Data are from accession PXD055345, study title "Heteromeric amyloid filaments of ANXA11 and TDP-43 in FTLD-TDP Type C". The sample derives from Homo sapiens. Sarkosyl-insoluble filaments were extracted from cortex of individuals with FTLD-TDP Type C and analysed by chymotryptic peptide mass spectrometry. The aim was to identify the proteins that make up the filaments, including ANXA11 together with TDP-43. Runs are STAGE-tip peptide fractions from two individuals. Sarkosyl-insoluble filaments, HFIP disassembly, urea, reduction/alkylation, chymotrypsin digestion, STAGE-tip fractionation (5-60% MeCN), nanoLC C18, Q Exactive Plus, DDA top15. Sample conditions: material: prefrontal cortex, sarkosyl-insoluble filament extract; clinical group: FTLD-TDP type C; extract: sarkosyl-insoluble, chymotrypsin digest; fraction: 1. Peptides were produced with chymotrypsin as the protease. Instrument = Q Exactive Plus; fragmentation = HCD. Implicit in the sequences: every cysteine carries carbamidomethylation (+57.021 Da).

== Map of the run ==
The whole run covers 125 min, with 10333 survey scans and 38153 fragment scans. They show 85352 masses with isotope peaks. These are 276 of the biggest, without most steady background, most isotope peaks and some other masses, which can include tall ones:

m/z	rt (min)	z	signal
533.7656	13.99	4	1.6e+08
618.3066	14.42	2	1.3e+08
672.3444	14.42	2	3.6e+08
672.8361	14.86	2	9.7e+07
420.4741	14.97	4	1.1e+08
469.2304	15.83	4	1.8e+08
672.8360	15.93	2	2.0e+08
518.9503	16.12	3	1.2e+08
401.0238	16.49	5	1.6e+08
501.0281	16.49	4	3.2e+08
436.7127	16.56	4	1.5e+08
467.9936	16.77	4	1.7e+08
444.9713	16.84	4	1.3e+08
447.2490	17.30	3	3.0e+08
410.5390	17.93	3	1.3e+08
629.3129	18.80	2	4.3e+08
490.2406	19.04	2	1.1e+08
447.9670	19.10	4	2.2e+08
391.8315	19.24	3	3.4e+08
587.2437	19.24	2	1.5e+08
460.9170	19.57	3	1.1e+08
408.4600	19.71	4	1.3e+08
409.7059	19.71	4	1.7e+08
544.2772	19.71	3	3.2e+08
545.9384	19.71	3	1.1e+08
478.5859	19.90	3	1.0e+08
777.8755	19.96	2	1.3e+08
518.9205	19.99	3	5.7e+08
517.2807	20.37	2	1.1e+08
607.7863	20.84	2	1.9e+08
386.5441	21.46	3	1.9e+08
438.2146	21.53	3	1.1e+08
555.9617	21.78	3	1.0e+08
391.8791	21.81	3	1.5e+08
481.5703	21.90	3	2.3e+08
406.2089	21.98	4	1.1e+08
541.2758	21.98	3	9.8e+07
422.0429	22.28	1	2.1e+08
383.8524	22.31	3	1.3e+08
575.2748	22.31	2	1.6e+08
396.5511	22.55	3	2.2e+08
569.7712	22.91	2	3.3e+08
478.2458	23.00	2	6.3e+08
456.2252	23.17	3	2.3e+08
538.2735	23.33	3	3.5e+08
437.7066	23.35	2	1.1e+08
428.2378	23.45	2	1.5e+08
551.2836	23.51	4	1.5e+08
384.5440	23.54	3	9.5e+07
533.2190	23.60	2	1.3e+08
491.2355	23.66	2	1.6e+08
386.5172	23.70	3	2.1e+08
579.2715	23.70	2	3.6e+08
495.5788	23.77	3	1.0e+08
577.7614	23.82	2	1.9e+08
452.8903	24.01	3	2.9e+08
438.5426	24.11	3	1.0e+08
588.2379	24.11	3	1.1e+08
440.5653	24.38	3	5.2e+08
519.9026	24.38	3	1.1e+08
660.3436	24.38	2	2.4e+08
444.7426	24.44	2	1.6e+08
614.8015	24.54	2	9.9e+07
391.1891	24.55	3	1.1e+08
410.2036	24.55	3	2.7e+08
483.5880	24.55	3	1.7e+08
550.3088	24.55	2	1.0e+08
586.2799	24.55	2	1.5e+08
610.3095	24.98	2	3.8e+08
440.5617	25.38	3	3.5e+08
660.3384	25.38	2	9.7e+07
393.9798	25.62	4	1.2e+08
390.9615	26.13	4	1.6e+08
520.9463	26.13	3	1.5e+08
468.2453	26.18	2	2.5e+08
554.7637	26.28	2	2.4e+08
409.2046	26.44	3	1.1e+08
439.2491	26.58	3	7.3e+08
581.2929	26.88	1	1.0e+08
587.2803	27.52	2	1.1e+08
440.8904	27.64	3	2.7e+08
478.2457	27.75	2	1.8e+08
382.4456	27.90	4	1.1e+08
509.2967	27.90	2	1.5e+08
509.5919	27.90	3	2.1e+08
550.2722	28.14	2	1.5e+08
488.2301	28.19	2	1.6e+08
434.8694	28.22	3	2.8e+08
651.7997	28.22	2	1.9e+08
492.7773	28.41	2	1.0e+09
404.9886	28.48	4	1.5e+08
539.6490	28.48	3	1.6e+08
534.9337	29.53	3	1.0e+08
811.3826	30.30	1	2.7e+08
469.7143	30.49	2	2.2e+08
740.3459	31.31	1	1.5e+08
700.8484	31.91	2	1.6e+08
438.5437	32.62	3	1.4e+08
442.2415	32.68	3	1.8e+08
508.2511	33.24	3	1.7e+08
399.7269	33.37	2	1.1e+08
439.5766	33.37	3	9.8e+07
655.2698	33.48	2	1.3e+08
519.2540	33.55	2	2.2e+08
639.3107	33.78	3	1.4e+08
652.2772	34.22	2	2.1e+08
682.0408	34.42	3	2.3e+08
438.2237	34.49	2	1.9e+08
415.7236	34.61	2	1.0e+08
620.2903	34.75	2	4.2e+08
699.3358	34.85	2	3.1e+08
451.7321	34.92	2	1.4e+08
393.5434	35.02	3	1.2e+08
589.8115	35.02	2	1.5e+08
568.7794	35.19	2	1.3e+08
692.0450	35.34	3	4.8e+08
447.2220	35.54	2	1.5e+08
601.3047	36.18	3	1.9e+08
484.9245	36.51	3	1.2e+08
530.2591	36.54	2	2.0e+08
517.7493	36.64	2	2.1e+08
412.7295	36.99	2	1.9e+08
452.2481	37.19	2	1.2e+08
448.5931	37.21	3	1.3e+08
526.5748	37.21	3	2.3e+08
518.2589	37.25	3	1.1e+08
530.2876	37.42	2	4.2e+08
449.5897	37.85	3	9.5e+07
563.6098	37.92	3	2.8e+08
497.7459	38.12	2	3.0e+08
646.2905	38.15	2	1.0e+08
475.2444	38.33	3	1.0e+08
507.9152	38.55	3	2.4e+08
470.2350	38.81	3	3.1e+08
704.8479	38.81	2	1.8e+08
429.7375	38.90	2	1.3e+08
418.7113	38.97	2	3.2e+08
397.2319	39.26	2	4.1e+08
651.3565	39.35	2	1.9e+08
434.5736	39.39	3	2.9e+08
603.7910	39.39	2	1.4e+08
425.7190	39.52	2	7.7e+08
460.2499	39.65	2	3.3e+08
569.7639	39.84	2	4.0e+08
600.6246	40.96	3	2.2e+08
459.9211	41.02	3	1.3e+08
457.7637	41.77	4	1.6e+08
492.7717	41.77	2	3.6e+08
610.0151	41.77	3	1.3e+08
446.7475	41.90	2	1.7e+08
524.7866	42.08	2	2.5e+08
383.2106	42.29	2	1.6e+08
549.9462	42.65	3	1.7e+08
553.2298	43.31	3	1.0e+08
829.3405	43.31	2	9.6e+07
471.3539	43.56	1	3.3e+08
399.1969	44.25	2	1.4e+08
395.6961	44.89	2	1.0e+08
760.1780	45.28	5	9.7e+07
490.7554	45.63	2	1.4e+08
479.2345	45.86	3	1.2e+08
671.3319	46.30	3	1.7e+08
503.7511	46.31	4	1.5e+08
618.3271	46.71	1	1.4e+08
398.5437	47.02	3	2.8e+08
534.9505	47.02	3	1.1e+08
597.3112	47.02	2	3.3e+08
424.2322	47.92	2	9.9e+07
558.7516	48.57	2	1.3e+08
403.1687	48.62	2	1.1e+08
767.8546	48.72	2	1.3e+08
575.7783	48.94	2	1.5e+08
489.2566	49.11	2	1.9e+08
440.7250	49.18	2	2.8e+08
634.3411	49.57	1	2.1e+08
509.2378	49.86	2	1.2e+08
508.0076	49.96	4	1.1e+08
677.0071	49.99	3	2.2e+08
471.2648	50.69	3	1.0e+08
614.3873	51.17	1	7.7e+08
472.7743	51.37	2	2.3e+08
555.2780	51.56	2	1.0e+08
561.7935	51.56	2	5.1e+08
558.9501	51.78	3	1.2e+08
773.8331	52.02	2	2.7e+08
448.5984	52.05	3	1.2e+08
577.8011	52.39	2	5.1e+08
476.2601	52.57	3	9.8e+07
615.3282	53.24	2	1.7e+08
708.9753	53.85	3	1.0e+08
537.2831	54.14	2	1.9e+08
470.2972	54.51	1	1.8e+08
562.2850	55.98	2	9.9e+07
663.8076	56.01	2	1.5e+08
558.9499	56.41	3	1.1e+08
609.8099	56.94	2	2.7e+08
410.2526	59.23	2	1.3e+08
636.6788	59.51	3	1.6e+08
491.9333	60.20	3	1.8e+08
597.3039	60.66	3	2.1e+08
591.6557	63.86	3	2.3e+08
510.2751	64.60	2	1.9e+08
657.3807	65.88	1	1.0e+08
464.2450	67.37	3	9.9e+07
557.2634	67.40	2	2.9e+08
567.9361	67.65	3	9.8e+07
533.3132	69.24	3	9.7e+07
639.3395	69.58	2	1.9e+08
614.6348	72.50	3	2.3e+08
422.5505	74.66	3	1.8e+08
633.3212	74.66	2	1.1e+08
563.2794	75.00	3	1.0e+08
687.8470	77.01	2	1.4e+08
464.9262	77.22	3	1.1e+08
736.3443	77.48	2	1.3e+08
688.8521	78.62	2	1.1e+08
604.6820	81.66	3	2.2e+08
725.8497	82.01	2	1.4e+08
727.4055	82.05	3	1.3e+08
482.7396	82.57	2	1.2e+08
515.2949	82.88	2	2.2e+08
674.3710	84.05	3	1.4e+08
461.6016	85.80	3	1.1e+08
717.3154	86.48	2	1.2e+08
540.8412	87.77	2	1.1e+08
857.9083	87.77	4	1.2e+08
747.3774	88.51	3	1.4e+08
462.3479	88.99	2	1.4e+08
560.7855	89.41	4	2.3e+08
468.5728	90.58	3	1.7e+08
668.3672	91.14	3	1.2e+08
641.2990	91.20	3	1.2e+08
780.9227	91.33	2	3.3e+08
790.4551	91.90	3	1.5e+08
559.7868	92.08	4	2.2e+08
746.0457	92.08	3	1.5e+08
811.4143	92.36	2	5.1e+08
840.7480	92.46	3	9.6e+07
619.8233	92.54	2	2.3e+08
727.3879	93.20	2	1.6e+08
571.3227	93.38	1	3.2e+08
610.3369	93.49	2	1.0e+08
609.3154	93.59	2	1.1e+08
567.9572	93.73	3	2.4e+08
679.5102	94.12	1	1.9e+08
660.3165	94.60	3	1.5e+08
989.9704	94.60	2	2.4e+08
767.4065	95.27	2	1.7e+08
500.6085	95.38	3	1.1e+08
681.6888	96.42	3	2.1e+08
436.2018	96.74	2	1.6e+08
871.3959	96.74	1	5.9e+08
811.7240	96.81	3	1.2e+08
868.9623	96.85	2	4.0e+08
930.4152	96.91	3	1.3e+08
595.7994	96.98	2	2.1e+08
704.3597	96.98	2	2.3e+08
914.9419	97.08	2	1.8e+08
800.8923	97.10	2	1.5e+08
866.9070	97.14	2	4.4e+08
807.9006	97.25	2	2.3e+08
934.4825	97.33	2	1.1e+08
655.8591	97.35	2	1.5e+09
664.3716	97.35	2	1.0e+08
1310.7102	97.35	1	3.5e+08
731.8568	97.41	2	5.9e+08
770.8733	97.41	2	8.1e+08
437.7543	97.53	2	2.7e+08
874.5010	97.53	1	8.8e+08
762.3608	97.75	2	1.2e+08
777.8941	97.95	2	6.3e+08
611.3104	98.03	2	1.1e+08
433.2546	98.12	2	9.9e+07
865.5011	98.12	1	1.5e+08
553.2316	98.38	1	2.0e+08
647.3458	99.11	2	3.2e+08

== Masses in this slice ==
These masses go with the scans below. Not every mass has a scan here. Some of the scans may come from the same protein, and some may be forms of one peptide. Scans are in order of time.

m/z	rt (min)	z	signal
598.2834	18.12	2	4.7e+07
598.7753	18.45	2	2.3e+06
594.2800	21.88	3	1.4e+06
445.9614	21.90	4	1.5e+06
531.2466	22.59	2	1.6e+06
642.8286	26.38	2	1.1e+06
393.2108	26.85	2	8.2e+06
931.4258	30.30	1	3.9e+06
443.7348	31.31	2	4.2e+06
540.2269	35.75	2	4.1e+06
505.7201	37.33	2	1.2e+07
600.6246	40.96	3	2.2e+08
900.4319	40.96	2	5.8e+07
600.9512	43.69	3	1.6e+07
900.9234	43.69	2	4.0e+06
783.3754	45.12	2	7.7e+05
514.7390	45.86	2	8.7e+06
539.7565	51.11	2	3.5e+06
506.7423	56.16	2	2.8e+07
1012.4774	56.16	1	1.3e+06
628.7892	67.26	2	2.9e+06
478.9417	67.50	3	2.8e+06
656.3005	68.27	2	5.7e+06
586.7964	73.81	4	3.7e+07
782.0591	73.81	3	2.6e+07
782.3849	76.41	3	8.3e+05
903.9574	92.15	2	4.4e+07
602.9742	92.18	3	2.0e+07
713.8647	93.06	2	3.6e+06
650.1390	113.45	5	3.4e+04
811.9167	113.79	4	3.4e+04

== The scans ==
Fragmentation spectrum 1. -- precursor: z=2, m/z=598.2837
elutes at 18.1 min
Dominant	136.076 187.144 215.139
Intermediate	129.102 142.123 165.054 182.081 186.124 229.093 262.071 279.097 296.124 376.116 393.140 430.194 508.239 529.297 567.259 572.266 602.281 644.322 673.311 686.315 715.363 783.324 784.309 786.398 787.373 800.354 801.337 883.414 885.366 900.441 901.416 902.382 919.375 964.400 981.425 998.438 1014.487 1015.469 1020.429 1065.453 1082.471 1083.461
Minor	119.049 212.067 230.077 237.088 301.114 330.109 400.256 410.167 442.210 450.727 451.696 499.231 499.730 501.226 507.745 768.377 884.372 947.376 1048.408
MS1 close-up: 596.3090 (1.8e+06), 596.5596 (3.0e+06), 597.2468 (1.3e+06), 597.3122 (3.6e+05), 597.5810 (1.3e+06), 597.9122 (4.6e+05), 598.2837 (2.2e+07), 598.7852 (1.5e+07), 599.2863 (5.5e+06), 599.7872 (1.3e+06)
Suggested sequence: ITGKEDAANNY (very strong, 99%)
From: Tubulin alpha-1A chain (TUBA1A, Q71U36) (or a close relative)
Fragment annotation:
136.08,immonium Y
187.14,a2
215.14,b2
786.40,b8
182.08,y1
296.12,y2
900.44,b9
715.36,b7
279.10,y2-NH3
981.43,y9
1082.47,y10
1065.45,y10-NH3
964.40,y9-NH3
229.09,internal NN
186.12,internal GK
393.14,y3-NH3
644.32,b6
1014.49,b10
883.41,b9-NH3
430.19,internal GKED
529.30,b5
499.73,b10-NH3²⁺ iso1
450.73,b9²⁺
410.17,y3
499.23,b10-NH3²⁺
507.75,b10²⁺
442.21,b9-NH3²⁺
400.26,b4

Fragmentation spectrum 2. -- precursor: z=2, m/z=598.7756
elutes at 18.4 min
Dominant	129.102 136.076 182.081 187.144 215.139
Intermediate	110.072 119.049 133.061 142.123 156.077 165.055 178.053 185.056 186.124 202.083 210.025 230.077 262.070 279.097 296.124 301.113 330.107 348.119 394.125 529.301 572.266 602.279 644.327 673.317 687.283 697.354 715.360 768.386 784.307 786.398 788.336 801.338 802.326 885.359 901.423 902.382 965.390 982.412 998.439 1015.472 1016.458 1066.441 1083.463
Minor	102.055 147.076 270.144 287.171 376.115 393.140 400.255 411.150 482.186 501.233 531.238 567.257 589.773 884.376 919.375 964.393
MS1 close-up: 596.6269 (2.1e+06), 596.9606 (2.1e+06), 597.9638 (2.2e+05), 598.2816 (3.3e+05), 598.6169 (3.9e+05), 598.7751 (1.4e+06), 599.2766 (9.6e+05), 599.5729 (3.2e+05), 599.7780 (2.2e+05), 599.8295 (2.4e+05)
Relative to scan 1, this peptide measures about 0.98 Da heavier. The peaks in common include scan 1's b2, b4, b5, b6, b7, b8, y1 and y2. Moved by the same mass: that scan's b9 to 901.42, b10 to 1015.47, y3 to 411.15, y9 to 982.41, y10 to 1083.46.
Suggested sequence: ITGKEDAAN(+0.98)NY (very strong, 98%)
From: Tubulin alpha-1A chain (TUBA1A, Q71U36) (or a close relative)
Fragment annotation:
136.08,immonium Y
187.14,a2
182.08,y1
215.14,b2
786.40,b8
230.08,internal N(+0.98)N
982.41,y9
715.36,b7
1083.46,y10
1015.47,b10
186.12,internal GK
279.10,y2-NH3
296.12,y2
901.42,b9
1066.44,y10-NH3
202.08,internal N(+0.98)N-CO
644.33,b6
965.39,y9-NH3
529.30,b5
394.13,y3-NH3
998.44,b10-NH3
301.11,internal AN(+0.98)N
768.39,b8-H2O
697.35,b7-H2O
287.17,internal TGK
102.06,immonium E
411.15,y3
964.39,y9-H2O
400.26,b4
589.77,prec-H2O²⁺
393.14,y3-H2O
482.19,y4

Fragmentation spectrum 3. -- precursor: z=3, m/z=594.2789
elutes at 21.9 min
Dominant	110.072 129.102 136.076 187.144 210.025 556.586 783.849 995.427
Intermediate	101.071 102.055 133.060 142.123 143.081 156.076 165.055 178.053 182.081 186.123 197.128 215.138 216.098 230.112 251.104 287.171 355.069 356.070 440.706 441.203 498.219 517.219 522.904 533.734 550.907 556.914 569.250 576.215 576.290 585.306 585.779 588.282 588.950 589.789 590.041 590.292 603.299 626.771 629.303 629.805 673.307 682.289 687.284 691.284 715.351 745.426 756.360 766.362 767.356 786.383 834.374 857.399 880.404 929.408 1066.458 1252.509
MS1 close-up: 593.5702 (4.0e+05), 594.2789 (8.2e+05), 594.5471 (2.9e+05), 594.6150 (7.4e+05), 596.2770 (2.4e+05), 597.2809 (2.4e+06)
Relative to scan 2, the neutral mass is about 584.28 Da heavier. Shared peaks include that scan's b2, b7 and y1. Moved by the same mass: scan 2's y2 to 880.40 (y7 here), y3 to 995.43 (y8 here), y4 to 1066.46 (y9 here).
Suggested sequence: ITGKEDAAN(+0.98)NYARGHY (very strong, 98%)
From: Tubulin alpha-1A chain (TUBA1A, Q71U36) (or a close relative)
Fragment annotation:
556.59,y15³⁺
136.08,immonium Y
783.85,y14²⁺
995.43,y8
187.14,a2
110.07,immonium H
880.40,y7
182.08,y1
186.12,internal GK
766.36,y6
498.22,y8²⁺
834.37,y15²⁺
440.71,y7²⁺
215.14,b2
603.30,y5
691.28,y12²⁺
626.77,y11²⁺
522.90,y14³⁺
533.73,y9²⁺
569.25,y10²⁺
682.29,y12-H2O²⁺
1066.46,y9
102.06,immonium E
588.28,prec-H2O³⁺
197.13,b2-H2O
715.35,b7
287.17,internal TGK
143.08,internal AA

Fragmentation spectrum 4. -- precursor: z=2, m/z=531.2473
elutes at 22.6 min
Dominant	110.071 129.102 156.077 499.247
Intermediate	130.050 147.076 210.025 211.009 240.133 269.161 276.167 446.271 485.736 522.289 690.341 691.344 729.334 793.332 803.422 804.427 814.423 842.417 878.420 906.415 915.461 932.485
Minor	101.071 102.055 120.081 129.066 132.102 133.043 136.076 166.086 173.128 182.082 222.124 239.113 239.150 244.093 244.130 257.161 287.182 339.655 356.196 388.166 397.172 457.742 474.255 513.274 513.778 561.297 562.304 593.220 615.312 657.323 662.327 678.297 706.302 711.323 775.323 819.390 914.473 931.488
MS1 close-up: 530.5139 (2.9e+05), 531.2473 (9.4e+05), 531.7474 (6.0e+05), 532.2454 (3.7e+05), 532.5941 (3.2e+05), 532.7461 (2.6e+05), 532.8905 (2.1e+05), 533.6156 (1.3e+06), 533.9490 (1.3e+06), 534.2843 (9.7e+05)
Suggested sequence: M(+15.99)RECISIH (strong, 85%); alternatively M(+15.99)RECLSIH (very weak, 15%)
The sequence fits with Ile and with Leu.
From: Tubulin alpha-1A chain (TUBA1A, Q71U36) (or a close relative)
Fragment annotation for the leading candidate:
156.08,y1
110.07,immonium H
499.25,prec-CH4SO²⁺
906.42,b7
842.42,b7-CH4SO
878.42,a7
793.33,b6
269.16,y2
729.33,b6-CH4SO
775.32,b6-H2O
102.06,immonium E
706.30,b5
356.20,y3
133.04,immonium C(cam)
397.17,b6²⁺
388.17,b6-H2O²⁺
593.22,b4

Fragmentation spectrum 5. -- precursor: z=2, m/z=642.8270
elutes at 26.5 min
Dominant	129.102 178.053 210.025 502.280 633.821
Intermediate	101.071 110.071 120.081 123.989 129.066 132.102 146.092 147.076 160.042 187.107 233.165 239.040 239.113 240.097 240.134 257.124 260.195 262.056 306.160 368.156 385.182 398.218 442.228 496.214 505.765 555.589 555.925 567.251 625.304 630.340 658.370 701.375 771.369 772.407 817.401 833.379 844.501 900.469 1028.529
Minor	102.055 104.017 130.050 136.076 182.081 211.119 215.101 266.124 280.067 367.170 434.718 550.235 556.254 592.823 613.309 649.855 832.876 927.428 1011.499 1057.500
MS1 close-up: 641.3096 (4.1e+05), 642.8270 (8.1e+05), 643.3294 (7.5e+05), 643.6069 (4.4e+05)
Suggested sequence: QQQQAAQPVRM (very strong, 99%)
From: Ubiquitin carboxyl-terminal hydrolase MINDY-1 (MINDY1, Q8N5J2)
Fragment annotation:
633.82,prec-H2O²⁺
502.28,y4
772.41,y7
701.38,y6
1028.53,y9
240.10,b2-NH3
900.47,y8
257.12,b2
239.11,b2-H2O
368.16,b3-NH3
567.25,b5-NH3
630.34,y5
101.07,a1
496.21,b4-NH3
442.23,y8-NH3²⁺
385.18,b3
306.16,y2
367.17,b3-H2O
613.31,y5-NH3
1011.50,y9-NH3

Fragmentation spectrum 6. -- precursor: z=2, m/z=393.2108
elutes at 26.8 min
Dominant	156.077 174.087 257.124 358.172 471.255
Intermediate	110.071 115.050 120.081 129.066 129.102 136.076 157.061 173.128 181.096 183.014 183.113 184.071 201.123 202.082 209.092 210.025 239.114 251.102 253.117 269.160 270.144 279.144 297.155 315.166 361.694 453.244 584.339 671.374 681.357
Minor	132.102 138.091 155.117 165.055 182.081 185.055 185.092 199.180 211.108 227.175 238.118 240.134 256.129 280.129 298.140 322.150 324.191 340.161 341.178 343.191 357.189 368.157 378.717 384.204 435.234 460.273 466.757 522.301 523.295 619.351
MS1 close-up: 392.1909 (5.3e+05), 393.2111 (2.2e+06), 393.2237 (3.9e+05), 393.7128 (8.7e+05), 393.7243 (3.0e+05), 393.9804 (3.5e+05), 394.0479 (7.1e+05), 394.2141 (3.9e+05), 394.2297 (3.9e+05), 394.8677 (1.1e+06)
Suggested sequence: NSILTTH (very strong, 99%)
From: Tubulin alpha-1A chain (TUBA1A, Q71U36) (or a close relative)
Fragment annotation:
156.08,y1
471.26,y4
358.17,y3
257.12,y2
174.09,a2
110.07,immonium H
202.08,b2
173.13,internal SI-CO
584.34,y5
239.11,y2-H2O
453.24,y4-H2O
184.07,b2-H2O
315.17,b3
297.16,b3-H2O
201.12,internal SI
183.11,internal SI-H2O
671.37,y6
298.14,b3-NH3
227.18,internal IL
340.16,y3-H2O
199.18,internal IL-CO
185.06,b2-NH3
384.20,prec-H2O²⁺

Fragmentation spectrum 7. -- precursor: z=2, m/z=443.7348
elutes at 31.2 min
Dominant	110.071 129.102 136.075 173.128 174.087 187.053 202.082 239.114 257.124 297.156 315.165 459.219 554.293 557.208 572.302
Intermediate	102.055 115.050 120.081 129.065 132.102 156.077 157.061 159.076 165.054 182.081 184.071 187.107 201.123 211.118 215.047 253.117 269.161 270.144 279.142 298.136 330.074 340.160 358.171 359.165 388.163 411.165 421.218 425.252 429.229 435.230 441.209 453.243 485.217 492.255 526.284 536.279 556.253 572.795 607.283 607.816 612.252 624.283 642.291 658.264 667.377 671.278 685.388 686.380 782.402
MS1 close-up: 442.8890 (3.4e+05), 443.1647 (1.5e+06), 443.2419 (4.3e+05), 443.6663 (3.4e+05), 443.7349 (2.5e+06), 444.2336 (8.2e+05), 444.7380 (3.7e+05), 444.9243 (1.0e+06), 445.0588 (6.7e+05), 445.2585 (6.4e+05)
Against scan 6, this peptide measures about 101.05 Da heavier. The peaks in common include scan 6's b2 and b3. Shifted by that mass: scan 6's y1 to 257.12 (y2 here), y2 to 358.17 (y3 here), y3 to 459.22 (y4 here), y4 to 572.30 (y5 here), y5 to 685.39 (y6 here).
Suggested sequence: NSILTTHT (very strong, 99%)
From: Tubulin alpha-1A chain (TUBA1A, Q71U36) (or a close relative)
Fragment annotation:
572.30,y5
257.12,y2
202.08,b2
459.22,y4
174.09,a2
110.07,immonium H
239.11,y2-H2O
554.29,y5-H2O
297.16,b3-H2O
173.13,internal SI-CO
315.17,b3
358.17,y3
340.16,y3-H2O
685.39,y6
184.07,b2-H2O
201.12,internal SI
441.21,y4-H2O
453.24,internal LTTH
298.14,b3-NH3
667.38,y6-H2O
102.06,y1-H2O

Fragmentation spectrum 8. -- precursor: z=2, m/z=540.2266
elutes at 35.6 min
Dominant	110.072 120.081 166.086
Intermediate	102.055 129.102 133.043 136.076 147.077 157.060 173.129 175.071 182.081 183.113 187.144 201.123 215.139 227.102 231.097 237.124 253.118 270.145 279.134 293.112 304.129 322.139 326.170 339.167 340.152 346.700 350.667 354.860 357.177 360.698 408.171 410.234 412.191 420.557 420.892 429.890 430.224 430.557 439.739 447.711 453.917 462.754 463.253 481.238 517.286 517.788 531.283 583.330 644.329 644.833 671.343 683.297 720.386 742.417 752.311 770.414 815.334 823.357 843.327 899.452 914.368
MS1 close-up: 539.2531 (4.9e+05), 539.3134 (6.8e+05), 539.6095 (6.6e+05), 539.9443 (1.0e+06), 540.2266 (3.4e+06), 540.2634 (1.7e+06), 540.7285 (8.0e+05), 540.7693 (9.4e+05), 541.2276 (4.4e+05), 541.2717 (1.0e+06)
Suggested sequence: TLEHSDCAF (very strong, 99%)
From: Tubulin alpha-1A chain (TUBA1A, Q71U36) (or a close relative)
Fragment annotation:
166.09,y1
120.08,immonium F
110.07,immonium H
187.14,a2
843.33,b7
683.30,b6
914.37,b8
102.06,immonium E
215.14,b2
133.04,immonium C(cam)
237.12,y2
815.33,a7
481.24,b4
326.17,b3-H2O

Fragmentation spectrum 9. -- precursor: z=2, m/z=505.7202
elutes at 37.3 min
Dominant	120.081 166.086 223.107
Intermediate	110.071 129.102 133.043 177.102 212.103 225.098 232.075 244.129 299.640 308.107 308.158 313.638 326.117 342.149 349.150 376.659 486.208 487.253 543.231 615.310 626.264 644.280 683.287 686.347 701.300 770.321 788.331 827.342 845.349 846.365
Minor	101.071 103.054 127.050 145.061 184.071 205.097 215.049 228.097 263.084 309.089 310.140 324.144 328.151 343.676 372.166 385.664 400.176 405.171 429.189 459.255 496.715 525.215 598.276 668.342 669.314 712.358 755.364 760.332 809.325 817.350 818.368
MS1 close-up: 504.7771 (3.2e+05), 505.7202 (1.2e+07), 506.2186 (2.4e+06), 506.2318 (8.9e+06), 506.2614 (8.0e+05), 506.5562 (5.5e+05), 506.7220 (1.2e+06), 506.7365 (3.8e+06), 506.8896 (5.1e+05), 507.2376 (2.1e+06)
Suggested sequence: HSFGGGTGSGF (very strong, 99%)
From: Tubulin alpha-1A chain (TUBA1A, Q71U36) (or a close relative)
Fragment annotation:
120.08,immonium F
166.09,y1
223.11,y2
110.07,immonium H
225.10,b2
313.64,b7-H2O²⁺
770.32,b9-H2O
845.35,b10
701.30,b8
788.33,b9
543.23,b6
827.34,b10-H2O
342.15,b8-H2O²⁺
626.26,b7-H2O
349.15,y4-H2O
644.28,b7
683.29,b8-H2O
486.21,b5
145.06,internal GS
372.17,b3
127.05,internal GS-H2O
429.19,b4
760.33,a9
525.22,b6-H2O
310.14,y3
205.10,y2-H2O
496.72,prec-H2O²⁺
385.66,b9-H2O²⁺

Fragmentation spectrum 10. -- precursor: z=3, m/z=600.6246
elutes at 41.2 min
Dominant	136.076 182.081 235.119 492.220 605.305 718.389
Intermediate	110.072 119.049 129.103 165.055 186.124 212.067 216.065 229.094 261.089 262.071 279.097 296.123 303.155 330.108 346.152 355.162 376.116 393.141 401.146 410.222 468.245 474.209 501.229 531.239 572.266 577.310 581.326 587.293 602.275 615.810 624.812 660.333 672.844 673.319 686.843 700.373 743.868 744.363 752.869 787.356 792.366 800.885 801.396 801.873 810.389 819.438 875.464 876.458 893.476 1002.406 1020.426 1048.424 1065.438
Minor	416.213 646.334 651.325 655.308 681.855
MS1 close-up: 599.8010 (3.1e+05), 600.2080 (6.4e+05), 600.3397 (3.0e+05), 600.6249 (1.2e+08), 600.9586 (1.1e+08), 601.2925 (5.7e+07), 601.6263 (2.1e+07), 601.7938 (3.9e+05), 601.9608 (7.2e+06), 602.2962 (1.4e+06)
Relative to scan 1, the neutral mass is about 604.30 Da heavier. Shared peaks include scan 1's y1 and y2. Shifted by that mass, divided by the ion's charge: scan 1's b2 to 819.44 (b7 here), b9²⁺ to 752.87 (b14²⁺ here).
Suggested sequence: HPEQLITGKEDAANNY (very strong, 99%)
From: Tubulin alpha-1A chain (TUBA1A, Q71U36) (or a close relative)
Fragment annotation:
136.08,immonium Y
605.31,b5
235.12,b2
492.22,b4
182.08,y1
718.39,b6
110.07,immonium H
587.29,b5-H2O
346.15,b3-H2O
819.44,b7
279.10,y2-NH3
296.12,y2
700.37,b6-H2O
577.31,a5
744.36,b14-NH3²⁺
355.16,internal PEQ
660.33,b12²⁺
474.21,b4-H2O
624.81,b11²⁺
468.25,internal PEQL
410.22,b7²⁺
581.33,internal PEQLI
393.14,y3-NH3
876.46,b8
615.81,b11-H2O²⁺
229.09,internal NN
800.89,b15-H2O²⁺
686.84,b13-H2O²⁺
752.87,b14²⁺
743.87,b14-H2O²⁺
303.16,b5²⁺
186.12,internal GK
416.21,internal TGKE
651.33,b12-H2O²⁺

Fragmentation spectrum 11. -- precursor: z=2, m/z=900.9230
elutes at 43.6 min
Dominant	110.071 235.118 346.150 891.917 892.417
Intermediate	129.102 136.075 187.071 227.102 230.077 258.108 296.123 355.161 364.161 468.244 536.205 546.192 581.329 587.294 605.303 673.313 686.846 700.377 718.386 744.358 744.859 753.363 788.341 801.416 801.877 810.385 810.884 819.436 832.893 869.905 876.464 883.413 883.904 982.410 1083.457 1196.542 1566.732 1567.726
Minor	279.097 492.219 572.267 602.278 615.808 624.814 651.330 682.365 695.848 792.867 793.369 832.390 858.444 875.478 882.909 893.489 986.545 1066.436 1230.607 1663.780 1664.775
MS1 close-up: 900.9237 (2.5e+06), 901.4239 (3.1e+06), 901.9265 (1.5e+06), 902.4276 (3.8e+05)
Compared with scan 10, the neutral mass is about 0.98 Da heavier. Recurring here: scan 10's b2, b4, b5, b6, b7, b8, b11²⁺ and y2. Shifted by that mass, divided by the ion's charge: scan 10's b14²⁺ to 753.36.
Suggested sequence: HPEQLITGKEDAAN(+0.98)NY (very strong, 98%)
From: Tubulin alpha-1A chain (TUBA1A, Q71U36) (or a close relative)
Fragment annotation:
235.12,b2
892.42,prec-NH3²⁺
891.92,prec-H2O²⁺
346.15,b3-H2O
110.07,immonium H
718.39,b6
744.86,b14-H2O²⁺ iso1
744.36,b14-H2O²⁺
753.36,b14²⁺
700.38,b6-H2O
801.88,b15-NH3²⁺
355.16,internal PEQ
1083.46,y10
810.88,b15²⁺ iso1
605.30,b5
468.24,internal PEQL
801.42,b7-H2O
1567.73,y14 iso1
810.39,b15²⁺
296.12,y2
819.44,b7
136.08,immonium Y
1566.73,y14
876.46,b8
982.41,y9
581.33,internal PEQLI
230.08,internal N(+0.98)N
686.85,b13-H2O²⁺
187.07,internal DA
587.29,b5-H2O
832.89,y15²⁺ iso1
364.16,b3
227.10,internal PE
258.11,internal EQ
1196.54,y11
624.81,b11²⁺
492.22,b4
279.10,y2-NH3
1664.78,y15 iso1
695.85,b13²⁺
986.55,b9-H2O
651.33,b12-H2O²⁺
858.44,b8-H2O
615.81,b11-H2O²⁺
1066.44,y10-NH3
1230.61,b11-H2O
1663.78,y15
832.39,y15²⁺

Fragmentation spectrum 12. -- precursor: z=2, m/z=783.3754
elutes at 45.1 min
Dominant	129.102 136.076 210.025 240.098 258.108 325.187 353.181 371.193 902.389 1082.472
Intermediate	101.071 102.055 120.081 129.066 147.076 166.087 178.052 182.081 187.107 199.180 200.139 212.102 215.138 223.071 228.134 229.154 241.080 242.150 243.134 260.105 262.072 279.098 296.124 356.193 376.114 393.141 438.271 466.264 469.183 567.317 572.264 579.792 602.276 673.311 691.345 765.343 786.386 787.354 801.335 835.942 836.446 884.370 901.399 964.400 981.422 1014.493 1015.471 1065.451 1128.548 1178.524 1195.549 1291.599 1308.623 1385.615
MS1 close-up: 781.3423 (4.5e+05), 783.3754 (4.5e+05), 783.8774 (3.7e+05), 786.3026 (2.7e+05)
Against scan 10, the neutral mass is about 234.12 Da lighter. Recurring here: that scan's y1 and y2. Shifted by that mass: that scan's b4 to 258.11 (b2 here), b5 to 371.19 (b3 here).
Suggested sequence: EQLITGKEDAANNY (very strong, 99%)
From: Tubulin alpha-1A chain (TUBA1A, Q71U36) (or a close relative)
Fragment annotation:
258.11,b2
353.18,b3-H2O
240.10,b2-H2O
371.19,b3
136.08,immonium Y
1082.47,y10
296.12,y2
981.42,y9
102.06,a1
1065.45,y10-NH3
182.08,y1
215.14,internal IT
1195.55,y11
279.10,y2-NH3
567.32,b5-H2O
466.26,b4-H2O
241.08,b2-NH3
1308.62,y12
101.07,immonium Q
1014.49,b9
1291.60,y12-NH3
242.15,internal QL
964.40,y9-NH3
393.14,y3-NH3
1178.52,y11-NH3

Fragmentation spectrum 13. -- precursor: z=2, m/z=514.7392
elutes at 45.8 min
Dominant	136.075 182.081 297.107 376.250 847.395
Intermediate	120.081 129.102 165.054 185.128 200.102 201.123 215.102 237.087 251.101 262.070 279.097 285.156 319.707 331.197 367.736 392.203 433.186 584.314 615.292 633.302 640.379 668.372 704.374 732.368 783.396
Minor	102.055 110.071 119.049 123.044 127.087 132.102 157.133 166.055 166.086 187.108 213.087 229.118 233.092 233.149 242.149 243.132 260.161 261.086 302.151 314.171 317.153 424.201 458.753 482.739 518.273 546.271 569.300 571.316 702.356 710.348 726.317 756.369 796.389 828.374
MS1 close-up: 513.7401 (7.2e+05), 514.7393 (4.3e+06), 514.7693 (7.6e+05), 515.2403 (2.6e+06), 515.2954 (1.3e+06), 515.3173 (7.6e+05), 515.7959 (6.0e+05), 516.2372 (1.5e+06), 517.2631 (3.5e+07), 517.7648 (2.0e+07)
Suggested sequence: M(+15.99)ERLSVDY (very strong, 99%)
From: Tubulin alpha-1A chain (TUBA1A, Q71U36) (or a close relative)
Fragment annotation:
182.08,y1
136.08,immonium Y
847.40,b7
297.11,y2
732.37,b6
783.40,b7-CH4SO
704.37,a6
633.30,b5
279.10,y2-H2O
668.37,b6-CH4SO
615.29,b5-H2O
433.19,b3
317.15,b5²⁺
546.27,b4
569.30,b5-CH4SO
424.20,b7²⁺
518.27,a4
482.74,prec-CH4SO²⁺
102.06,immonium E
213.09,b2-CH4SO

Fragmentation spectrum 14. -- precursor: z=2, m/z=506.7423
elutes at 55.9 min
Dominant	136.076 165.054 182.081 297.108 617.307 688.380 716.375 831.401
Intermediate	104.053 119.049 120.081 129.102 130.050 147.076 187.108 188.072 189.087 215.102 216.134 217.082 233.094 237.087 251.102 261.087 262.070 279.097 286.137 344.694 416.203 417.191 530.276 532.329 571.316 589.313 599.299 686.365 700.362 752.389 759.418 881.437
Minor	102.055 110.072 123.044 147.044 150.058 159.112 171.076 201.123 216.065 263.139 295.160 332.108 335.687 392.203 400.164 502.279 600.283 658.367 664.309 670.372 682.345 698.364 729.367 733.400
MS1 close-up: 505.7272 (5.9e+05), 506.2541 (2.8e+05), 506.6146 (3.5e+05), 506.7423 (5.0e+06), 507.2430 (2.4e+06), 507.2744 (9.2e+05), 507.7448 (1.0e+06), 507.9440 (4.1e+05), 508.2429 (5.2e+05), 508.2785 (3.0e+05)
Against scan 13, the neutral mass is about 15.99 Da lighter. Shared peaks include that scan's y1 and y2. Moved by the same mass: that scan's b3 to 417.19, b4 to 530.28, b5 to 617.31, b6 to 716.38, b7 to 831.40.
Suggested sequence: MERLSVDY (very strong, 99%)
From: Tubulin alpha-1A chain (TUBA1A, Q71U36) (or a close relative)
Fragment annotation:
831.40,b7
182.08,y1
136.08,immonium Y
688.38,a6
297.11,y2
716.38,b6
617.31,b5
104.05,immonium M
279.10,y2-H2O
417.19,b3
599.30,b5-H2O
215.10,internal VD
233.09,a2
881.44,y7
261.09,b2
752.39,y6
187.11,internal SV
416.20,b7²⁺
589.31,a5
530.28,b4
400.16,b3-NH3
502.28,a4
102.06,immonium E
201.12,internal LS
698.36,b6-H2O
600.28,b5-NH3
159.11,internal SV-CO

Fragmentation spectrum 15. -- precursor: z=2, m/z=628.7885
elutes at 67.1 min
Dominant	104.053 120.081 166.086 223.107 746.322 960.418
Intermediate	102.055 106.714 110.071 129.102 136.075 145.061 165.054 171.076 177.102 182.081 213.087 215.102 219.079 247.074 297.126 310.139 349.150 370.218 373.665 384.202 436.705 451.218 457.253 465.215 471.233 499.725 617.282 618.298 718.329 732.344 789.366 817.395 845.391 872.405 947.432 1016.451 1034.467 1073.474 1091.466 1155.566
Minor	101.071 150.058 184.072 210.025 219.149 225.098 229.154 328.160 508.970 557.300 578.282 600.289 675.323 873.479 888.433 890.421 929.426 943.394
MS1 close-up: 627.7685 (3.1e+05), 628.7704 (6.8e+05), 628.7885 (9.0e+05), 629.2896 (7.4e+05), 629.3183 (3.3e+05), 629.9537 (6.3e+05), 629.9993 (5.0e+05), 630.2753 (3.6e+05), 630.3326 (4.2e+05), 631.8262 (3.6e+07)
Relative to scan 9, the neutral mass is about 246.14 Da heavier. The peaks in common include scan 9's y1, y2 and y3. Shifted by that mass: that scan's b2 to 471.23 (b4 here), b3 to 618.30 (b5 here), b4 to 675.32 (b6 here), b5 to 732.34 (b7 here), b6 to 789.37 (b8 here).
Suggested sequence: VFHSFGGGTGSGF (very strong, 99%)
From: Tubulin alpha-1A chain (TUBA1A, Q71U36) (or a close relative)
Fragment annotation:
166.09,y1
120.08,immonium F
223.11,y2
110.07,immonium H
384.20,b3
349.15,y4-H2O
789.37,b8
947.43,b10
872.41,b9-H2O
471.23,b4
732.34,b7
1016.45,b11-H2O
310.14,y3
618.30,b5
145.06,internal GS
436.71,b9-H2O²⁺
465.22,b10-H2O²⁺
1073.47,b12-H2O
1034.47,b11
225.10,internal HS
929.43,b10-H2O
675.32,b6
890.42,b9
600.29,b5-H2O
219.15,a2
Probably co-isolated: RNVSCEVDMF (2+), giving y2 297.13, b3 370.22, b4 457.25, b5 617.28, b6 746.32, b7 845.39, b8 960.42

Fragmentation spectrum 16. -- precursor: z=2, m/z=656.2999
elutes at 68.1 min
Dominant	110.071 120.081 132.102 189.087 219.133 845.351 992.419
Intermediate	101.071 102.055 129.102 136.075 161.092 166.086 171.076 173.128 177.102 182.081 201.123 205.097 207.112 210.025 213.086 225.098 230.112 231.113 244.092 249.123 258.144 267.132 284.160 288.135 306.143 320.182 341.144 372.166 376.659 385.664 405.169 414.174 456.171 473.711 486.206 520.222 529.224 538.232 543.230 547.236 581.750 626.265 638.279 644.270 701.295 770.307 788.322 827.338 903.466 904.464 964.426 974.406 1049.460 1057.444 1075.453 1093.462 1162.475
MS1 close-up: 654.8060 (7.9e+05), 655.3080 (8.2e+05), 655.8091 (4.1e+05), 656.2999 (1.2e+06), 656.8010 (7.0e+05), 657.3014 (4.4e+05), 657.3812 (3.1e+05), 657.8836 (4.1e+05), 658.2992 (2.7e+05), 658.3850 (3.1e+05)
Against scan 9, this peptide measures about 301.16 Da heavier. Recurring here: scan 9's b2, b3, b5, b6, b8 and b10.
Suggested sequence: HSFGGGTGSGFTSL (very strong, 99%)
From: Tubulin alpha-1A chain (TUBA1A, Q71U36) (or a close relative)
Fragment annotation:
120.08,immonium F
219.13,y2
845.35,b10
992.42,b11
110.07,immonium H
132.10,y1
189.09,internal TS
225.10,b2
827.34,b10-H2O
1075.45,b12-H2O
414.17,b10-H2O²⁺
171.08,internal TS-H2O
320.18,y3
1093.46,b12
161.09,internal TS-CO
964.43,a11
201.12,y2-H2O
701.30,b8
385.66,b9-H2O²⁺
974.41,b11-H2O
288.14,internal GFT-H2O
538.23,b12-H2O²⁺
547.24,b12²⁺
249.12,internal FT
231.11,internal FT-H2O
205.10,internal FG
543.23,b6
177.10,internal FG-CO
372.17,b3
581.75,b13-H2O²⁺
626.27,b7-H2O
486.21,b5
306.14,internal GFT

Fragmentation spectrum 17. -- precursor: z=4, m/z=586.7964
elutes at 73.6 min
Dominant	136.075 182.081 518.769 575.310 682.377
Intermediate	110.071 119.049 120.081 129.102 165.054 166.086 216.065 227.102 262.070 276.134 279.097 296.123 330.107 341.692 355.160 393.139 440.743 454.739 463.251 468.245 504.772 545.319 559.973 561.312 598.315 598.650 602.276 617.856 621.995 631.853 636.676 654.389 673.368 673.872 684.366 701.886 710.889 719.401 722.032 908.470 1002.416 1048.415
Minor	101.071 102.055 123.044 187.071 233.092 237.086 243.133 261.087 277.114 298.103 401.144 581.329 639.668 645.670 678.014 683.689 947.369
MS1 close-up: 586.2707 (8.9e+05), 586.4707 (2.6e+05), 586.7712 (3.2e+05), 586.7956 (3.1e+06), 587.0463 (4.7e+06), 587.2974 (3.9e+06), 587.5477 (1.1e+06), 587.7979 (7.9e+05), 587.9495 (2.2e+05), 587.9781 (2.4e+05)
Compared with scan 10, this peptide measures about 544.30 Da heavier. The peaks in common include that scan's y1 and y2. Shifted by that mass, divided by the ion's charge: scan 10's b5²⁺ to 575.31 (b9²⁺ here).
Suggested sequence: RQLFHPEQLITGKEDAANNY (moderate, 70%); alternatively RQIFHPEQLITGKEDAANNY (very weak, 30%)
The sequence fits with Ile and with Leu.
From: Tubulin alpha-1A chain (TUBA1A, Q71U36) (or a close relative)
Fragment annotation for the leading candidate:
518.77,b8²⁺
575.31,b9²⁺
682.38,b5
136.08,immonium Y
182.08,y1
454.74,b7²⁺
631.85,b10²⁺
355.16,internal PEQ
598.65,b15³⁺ iso1
710.89,b12²⁺
545.32,b4
598.32,b15³⁺
341.69,b5²⁺
110.07,immonium H
622.00,b16³⁺
279.10,y2-NH3
227.10,internal PE
120.08,immonium F
296.12,y2
468.25,internal PEQL
673.87,b11-H2O²⁺ iso1
673.37,b11-H2O²⁺
559.97,b14³⁺
701.89,b12-H2O²⁺
908.47,b7
393.14,y3-NH3
645.67,b17³⁺
101.07,immonium Q
187.07,internal DA
581.33,internal PEQLI
102.06,immonium E
683.69,b18³⁺

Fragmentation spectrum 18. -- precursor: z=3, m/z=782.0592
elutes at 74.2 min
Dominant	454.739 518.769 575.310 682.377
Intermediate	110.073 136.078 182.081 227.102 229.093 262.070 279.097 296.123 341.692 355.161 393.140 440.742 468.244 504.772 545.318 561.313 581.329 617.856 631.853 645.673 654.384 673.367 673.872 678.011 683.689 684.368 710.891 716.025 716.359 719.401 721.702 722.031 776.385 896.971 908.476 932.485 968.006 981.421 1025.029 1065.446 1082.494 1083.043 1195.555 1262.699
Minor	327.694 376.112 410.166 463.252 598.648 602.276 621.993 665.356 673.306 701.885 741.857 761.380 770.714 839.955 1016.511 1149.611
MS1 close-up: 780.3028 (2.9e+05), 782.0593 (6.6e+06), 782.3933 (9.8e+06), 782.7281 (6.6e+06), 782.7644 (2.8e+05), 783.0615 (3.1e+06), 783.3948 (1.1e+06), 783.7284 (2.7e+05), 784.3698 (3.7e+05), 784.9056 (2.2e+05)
Relative to scan 10, the neutral mass is about 544.30 Da heavier. Shared peaks include scan 10's y1 and y2. Moved by the same mass, divided by the ion's charge: scan 10's b5 to 1149.61 (b9 here), b5²⁺ to 575.31 (b9²⁺ here), b6 to 1262.70 (b10 here), b11²⁺ to 896.97 (b15²⁺ here), b12²⁺ to 932.49 (b16²⁺ here).
Suggested sequence: RQLFHPEQLITGKEDAANNY (moderate, 70%); alternatively RQIFHPEQLITGKEDAANNY (very weak, 30%)
The sequence fits with Ile and with Leu.
From: Tubulin alpha-1A chain (TUBA1A, Q71U36) (or a close relative)
Fragment annotation for the leading candidate:
682.38,b5
518.77,b8²⁺
575.31,b9²⁺
454.74,b7²⁺
136.08,immonium Y
631.85,b10²⁺
355.16,internal PEQ
545.32,b4
296.12,y2
968.01,b17²⁺
341.69,b5²⁺
1025.03,b18²⁺
468.24,internal PEQL
654.38,a5
279.10,y2-NH3
182.08,y1
776.39,prec-NH3³⁺
896.97,b15²⁺
227.10,internal PE
1195.56,y11
673.87,b11-H2O²⁺ iso1
932.49,b16²⁺
229.09,internal NN
908.48,b7
110.07,immonium H
710.89,b12²⁺
981.42,y9
673.37,b11-H2O²⁺
1262.70,b10
1065.45,y10-NH3
393.14,y3-NH3
581.33,internal PEQLI
1149.61,b9
410.17,y3
1016.51,b18-NH3²⁺
701.89,b12-H2O²⁺
665.36,b5-NH3

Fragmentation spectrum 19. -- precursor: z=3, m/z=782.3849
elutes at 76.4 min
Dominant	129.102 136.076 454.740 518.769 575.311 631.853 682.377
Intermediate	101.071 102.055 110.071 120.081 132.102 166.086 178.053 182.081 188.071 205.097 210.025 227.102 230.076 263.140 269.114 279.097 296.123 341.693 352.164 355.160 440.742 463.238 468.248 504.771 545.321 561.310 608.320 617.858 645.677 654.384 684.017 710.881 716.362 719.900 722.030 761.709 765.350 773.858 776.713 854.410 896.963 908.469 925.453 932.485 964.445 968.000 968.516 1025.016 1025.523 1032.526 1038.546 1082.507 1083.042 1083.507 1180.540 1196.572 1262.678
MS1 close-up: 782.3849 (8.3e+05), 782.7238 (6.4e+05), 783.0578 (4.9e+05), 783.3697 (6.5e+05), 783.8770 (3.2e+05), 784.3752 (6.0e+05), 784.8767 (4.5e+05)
Suggested sequence: RQLFHPEQLITGKEDAAN(+0.98)NY (weak, 50%); alternatively RQIFHPEQLITGKEDAAN(+0.98)NY (weak, 50%)
The sequence fits with Ile and with Leu.
From: Tubulin alpha-1A chain (TUBA1A, Q71U36) (or a close relative)
Fragment annotation for the leading candidate:
682.38,b5
518.77,b8²⁺
575.31,b9²⁺
136.08,immonium Y
631.85,b10²⁺
454.74,b7²⁺
182.08,y1
355.16,internal PEQ
545.32,b4
120.08,immonium F
1025.52,b18²⁺
110.07,immonium H
341.69,b5²⁺
654.38,a5
896.96,b15²⁺
227.10,internal PE
296.12,y2
468.25,internal PEQL
932.49,b16²⁺
776.71,prec-NH3³⁺
908.47,b7
968.00,b17²⁺
101.07,immonium Q
230.08,internal N(+0.98)N
279.10,y2-NH3
102.06,immonium E
710.88,b12²⁺
1262.68,b10

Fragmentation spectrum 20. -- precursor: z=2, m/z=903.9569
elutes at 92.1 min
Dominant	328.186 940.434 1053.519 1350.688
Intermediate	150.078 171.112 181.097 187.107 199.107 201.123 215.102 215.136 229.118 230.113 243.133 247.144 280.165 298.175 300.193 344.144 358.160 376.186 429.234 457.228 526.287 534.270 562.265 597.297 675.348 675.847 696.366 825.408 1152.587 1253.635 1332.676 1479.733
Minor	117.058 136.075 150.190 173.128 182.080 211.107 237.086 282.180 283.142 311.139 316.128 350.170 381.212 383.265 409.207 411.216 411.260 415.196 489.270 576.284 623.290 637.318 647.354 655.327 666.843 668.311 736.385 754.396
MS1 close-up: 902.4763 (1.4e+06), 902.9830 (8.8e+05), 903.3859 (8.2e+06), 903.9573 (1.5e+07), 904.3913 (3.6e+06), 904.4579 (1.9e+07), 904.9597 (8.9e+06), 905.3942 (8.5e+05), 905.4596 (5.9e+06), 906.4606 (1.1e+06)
Suggested sequence: VDLEPTVIDEVRTGTY (very strong, 99%)
From: Tubulin alpha-1A chain (TUBA1A, Q71U36) (or a close relative)
Fragment annotation:
1350.69,y12
1053.52,y9
328.19,b3
940.43,y8
675.85,y12²⁺
215.10,b2
243.13,internal LE
457.23,b4
1152.59,y10
825.41,y7
358.16,internal DLE
696.37,y6
298.18,internal PTV
280.17,internal PTV-H2O
199.11,internal PT
597.30,y5
229.12,internal DL
429.23,a4
181.10,internal PT-H2O
1253.64,y11
201.12,internal TV
171.11,internal PT-CO
300.19,a3
344.14,internal DEV
1332.68,y12-H2O
675.35,b12-NH3²⁺
215.14,internal LE-CO
1479.73,y13
187.11,a2
526.29,internal PTVID
754.40,b7
655.33,b6
637.32,b6-H2O
411.26,internal PTVI
666.84,y12-H2O²⁺
736.39,b7-H2O
136.08,immonium Y
173.13,internal TV-CO
182.08,y1

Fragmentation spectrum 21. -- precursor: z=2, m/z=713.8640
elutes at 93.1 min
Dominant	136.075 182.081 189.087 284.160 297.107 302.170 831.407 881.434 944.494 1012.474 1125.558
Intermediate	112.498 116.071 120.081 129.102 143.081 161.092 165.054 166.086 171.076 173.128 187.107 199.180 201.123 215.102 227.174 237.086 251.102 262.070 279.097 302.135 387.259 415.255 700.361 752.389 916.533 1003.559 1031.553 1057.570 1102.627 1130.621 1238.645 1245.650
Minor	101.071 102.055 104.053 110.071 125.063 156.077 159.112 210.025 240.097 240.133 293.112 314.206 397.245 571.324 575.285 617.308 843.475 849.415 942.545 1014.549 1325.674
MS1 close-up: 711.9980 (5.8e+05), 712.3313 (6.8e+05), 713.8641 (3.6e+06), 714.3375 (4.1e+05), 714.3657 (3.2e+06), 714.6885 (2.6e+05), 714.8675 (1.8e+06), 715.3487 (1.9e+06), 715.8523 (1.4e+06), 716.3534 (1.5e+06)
Relative to scan 14, this peptide measures about 414.24 Da heavier. Shared peaks include that scan's y1, y2, y6 and y7. Shifted by that mass: scan 14's b5 to 1031.55 (b9 here), b6 to 1130.62 (b10 here), b7 to 1245.65 (b11 here).
Suggested sequence: TSLLMERLSVDY (very strong, 99%)
From: Tubulin alpha-1A chain (TUBA1A, Q71U36) (or a close relative)
Fragment annotation:
1012.47,y8
284.16,b3-H2O
1125.56,y9
297.11,y2
182.08,y1
302.17,b3
189.09,b2
881.43,y7
136.08,immonium Y
1130.62,b10
161.09,a2
1102.63,a10
1245.65,b11
1031.55,b9
1238.65,y10
752.39,y6
199.18,internal LL-CO
171.08,b2-H2O
215.10,internal VD
279.10,y2-H2O
201.12,internal SL
227.17,internal LL
415.26,b4
187.11,internal SV
173.13,internal SL-CO
1003.56,a9
387.26,a4
302.14,internal SVD
102.06,immonium E
159.11,internal SV-CO
1325.67,y11
314.21,internal SLL
397.25,b4-H2O
104.05,immonium M

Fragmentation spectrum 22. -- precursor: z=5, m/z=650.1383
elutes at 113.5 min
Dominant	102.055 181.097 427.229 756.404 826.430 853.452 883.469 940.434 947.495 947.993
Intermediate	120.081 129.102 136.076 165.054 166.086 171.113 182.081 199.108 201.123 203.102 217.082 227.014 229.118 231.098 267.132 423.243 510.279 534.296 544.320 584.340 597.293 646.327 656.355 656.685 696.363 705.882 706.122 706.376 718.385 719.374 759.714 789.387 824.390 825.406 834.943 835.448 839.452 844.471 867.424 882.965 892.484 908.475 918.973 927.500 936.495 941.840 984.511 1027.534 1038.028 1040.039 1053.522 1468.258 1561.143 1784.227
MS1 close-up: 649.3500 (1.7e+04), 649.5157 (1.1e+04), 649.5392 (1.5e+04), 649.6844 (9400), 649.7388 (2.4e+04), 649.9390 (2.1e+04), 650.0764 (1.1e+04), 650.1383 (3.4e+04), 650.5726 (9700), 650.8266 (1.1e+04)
Suggested sequence: SETGAGKHVPRAVFVDLEPTVIDEVRTGTY selected as M+3 (strong, 90%)
From: Tubulin alpha-1A chain (TUBA1A, Q71U36) (or a close relative)
Fragment annotation:
947.99,b18²⁺ iso1
826.43,b16²⁺
947.50,b18²⁺
940.43,y8
883.47,b17²⁺ iso1
102.06,immonium E
1053.52,y9
882.97,b17²⁺
182.08,y1
825.41,y7
696.36,y6
120.08,immonium F
1038.03,b20-NH3²⁺
597.29,y5
136.08,immonium Y
217.08,b2
719.37,b14²⁺
867.42,b9

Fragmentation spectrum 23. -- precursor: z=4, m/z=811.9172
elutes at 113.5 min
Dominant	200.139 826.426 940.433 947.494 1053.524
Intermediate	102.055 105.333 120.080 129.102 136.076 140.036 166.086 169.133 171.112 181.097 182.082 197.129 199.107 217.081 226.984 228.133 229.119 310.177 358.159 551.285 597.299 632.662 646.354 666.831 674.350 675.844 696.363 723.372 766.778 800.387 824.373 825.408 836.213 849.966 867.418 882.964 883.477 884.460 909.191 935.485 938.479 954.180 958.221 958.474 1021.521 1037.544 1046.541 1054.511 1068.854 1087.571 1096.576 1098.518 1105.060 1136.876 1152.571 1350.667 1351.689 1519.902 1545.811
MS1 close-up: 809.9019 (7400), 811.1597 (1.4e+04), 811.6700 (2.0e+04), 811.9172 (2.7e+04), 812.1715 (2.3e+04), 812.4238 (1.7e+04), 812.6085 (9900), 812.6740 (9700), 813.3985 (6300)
Suggested sequence: SETGAGKHVPRAVFVDLEPTVIDEVRTGTY selected as M+1 (weak, 40%)
From: Tubulin alpha-1A chain (TUBA1A, Q71U36) (or a close relative), if the peptide is right
Fragment annotation:
947.49,b18²⁺
940.43,y8
1053.52,y9
826.43,b16²⁺
1037.54,b20-H2O²⁺
181.10,internal PT-H2O
675.84,y12²⁺
882.96,b17²⁺
169.13,internal VP-CO
696.36,y6
938.48,b18-H2O²⁺
136.08,immonium Y
825.41,y7
120.08,immonium F
171.11,internal AV
182.08,y1
1152.57,y10
551.29,b16³⁺
867.42,b9
199.11,internal PT
1087.57,b21-NH3²⁺
229.12,internal DL
197.13,internal VP
597.30,y5
102.06,immonium E
1046.54,b20²⁺
1021.52,b29³⁺
1350.67,y12
666.83,y12-H2O²⁺
358.16,internal DLE
217.08,b2

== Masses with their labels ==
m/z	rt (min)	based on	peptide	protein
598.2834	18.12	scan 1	ITGKEDAANNY	TUBA1A (or a close relative)
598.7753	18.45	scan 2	ITGKEDAAN(+0.98)NY	TUBA1A (or a close relative)
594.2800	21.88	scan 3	ITGKEDAAN(+0.98)NYARGHY	TUBA1A (or a close relative)
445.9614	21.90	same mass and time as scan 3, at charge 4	ITGKEDAAN(+0.98)NYARGHY	TUBA1A (or a close relative)
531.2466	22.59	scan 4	M(+15.99)RECISIH	TUBA1A (or a close relative)
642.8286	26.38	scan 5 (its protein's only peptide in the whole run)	QQQQAAQPVRM	MINDY1 (rests on one peptide)
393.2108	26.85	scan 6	NSILTTH	TUBA1A (or a close relative)
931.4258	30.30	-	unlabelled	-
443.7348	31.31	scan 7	NSILTTHT	TUBA1A (or a close relative)
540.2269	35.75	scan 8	TLEHSDCAF	TUBA1A (or a close relative)
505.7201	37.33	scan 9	HSFGGGTGSGF	TUBA1A (or a close relative)
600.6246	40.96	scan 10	HPEQLITGKEDAANNY	TUBA1A (or a close relative)
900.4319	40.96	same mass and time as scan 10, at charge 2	HPEQLITGKEDAANNY	TUBA1A (or a close relative)
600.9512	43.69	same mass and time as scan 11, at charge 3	HPEQLITGKEDAAN(+0.98)NY	TUBA1A (or a close relative)
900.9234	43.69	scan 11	HPEQLITGKEDAAN(+0.98)NY	TUBA1A (or a close relative)
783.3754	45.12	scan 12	EQLITGKEDAANNY	TUBA1A (or a close relative)
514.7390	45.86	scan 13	M(+15.99)ERLSVDY	TUBA1A (or a close relative)
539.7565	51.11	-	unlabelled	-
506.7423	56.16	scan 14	MERLSVDY	TUBA1A (or a close relative)
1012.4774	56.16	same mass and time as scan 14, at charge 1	MERLSVDY	TUBA1A (or a close relative)
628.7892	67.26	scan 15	VFHSFGGGTGSGF	TUBA1A (or a close relative)
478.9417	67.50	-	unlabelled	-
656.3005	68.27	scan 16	HSFGGGTGSGFTSL	TUBA1A (or a close relative)
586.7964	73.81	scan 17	RQLFHPEQLITGKEDAANNY (I or L uncertain)	TUBA1A (or a close relative)
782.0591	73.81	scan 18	RQLFHPEQLITGKEDAANNY (I or L uncertain)	TUBA1A (or a close relative)
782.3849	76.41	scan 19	RQLFHPEQLITGKEDAAN(+0.98)NY (I or L uncertain)	TUBA1A (or a close relative)
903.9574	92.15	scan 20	VDLEPTVIDEVRTGTY	TUBA1A (or a close relative)
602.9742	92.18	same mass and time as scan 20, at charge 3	VDLEPTVIDEVRTGTY	TUBA1A (or a close relative)
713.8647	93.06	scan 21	TSLLMERLSVDY	TUBA1A (or a close relative)
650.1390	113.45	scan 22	SETGAGKHVPRAVFVDLEPTVIDEVRTGTY selected as M+3	TUBA1A (or a close relative)
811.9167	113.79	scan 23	SETGAGKHVPRAVFVDLEPTVIDEVRTGTY selected as M+1 (only a guess)	TUBA1A (or a close relative), if the peptide is right

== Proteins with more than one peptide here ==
- Scans 1, 2, 3, 4, 6, 7, 8, 9, 10, 11, 12, 13, 14, 15, 16, 17, 18, 19, 20, 21 and 22: 16 peptides of Tubulin alpha-1A chain (TUBA1A, Q71U36). These scans cover residues 1-8, 54-108, 137-161 and 186-202 of its 451 residues. Each could also come from a close relative. Scan 23 may belong here too.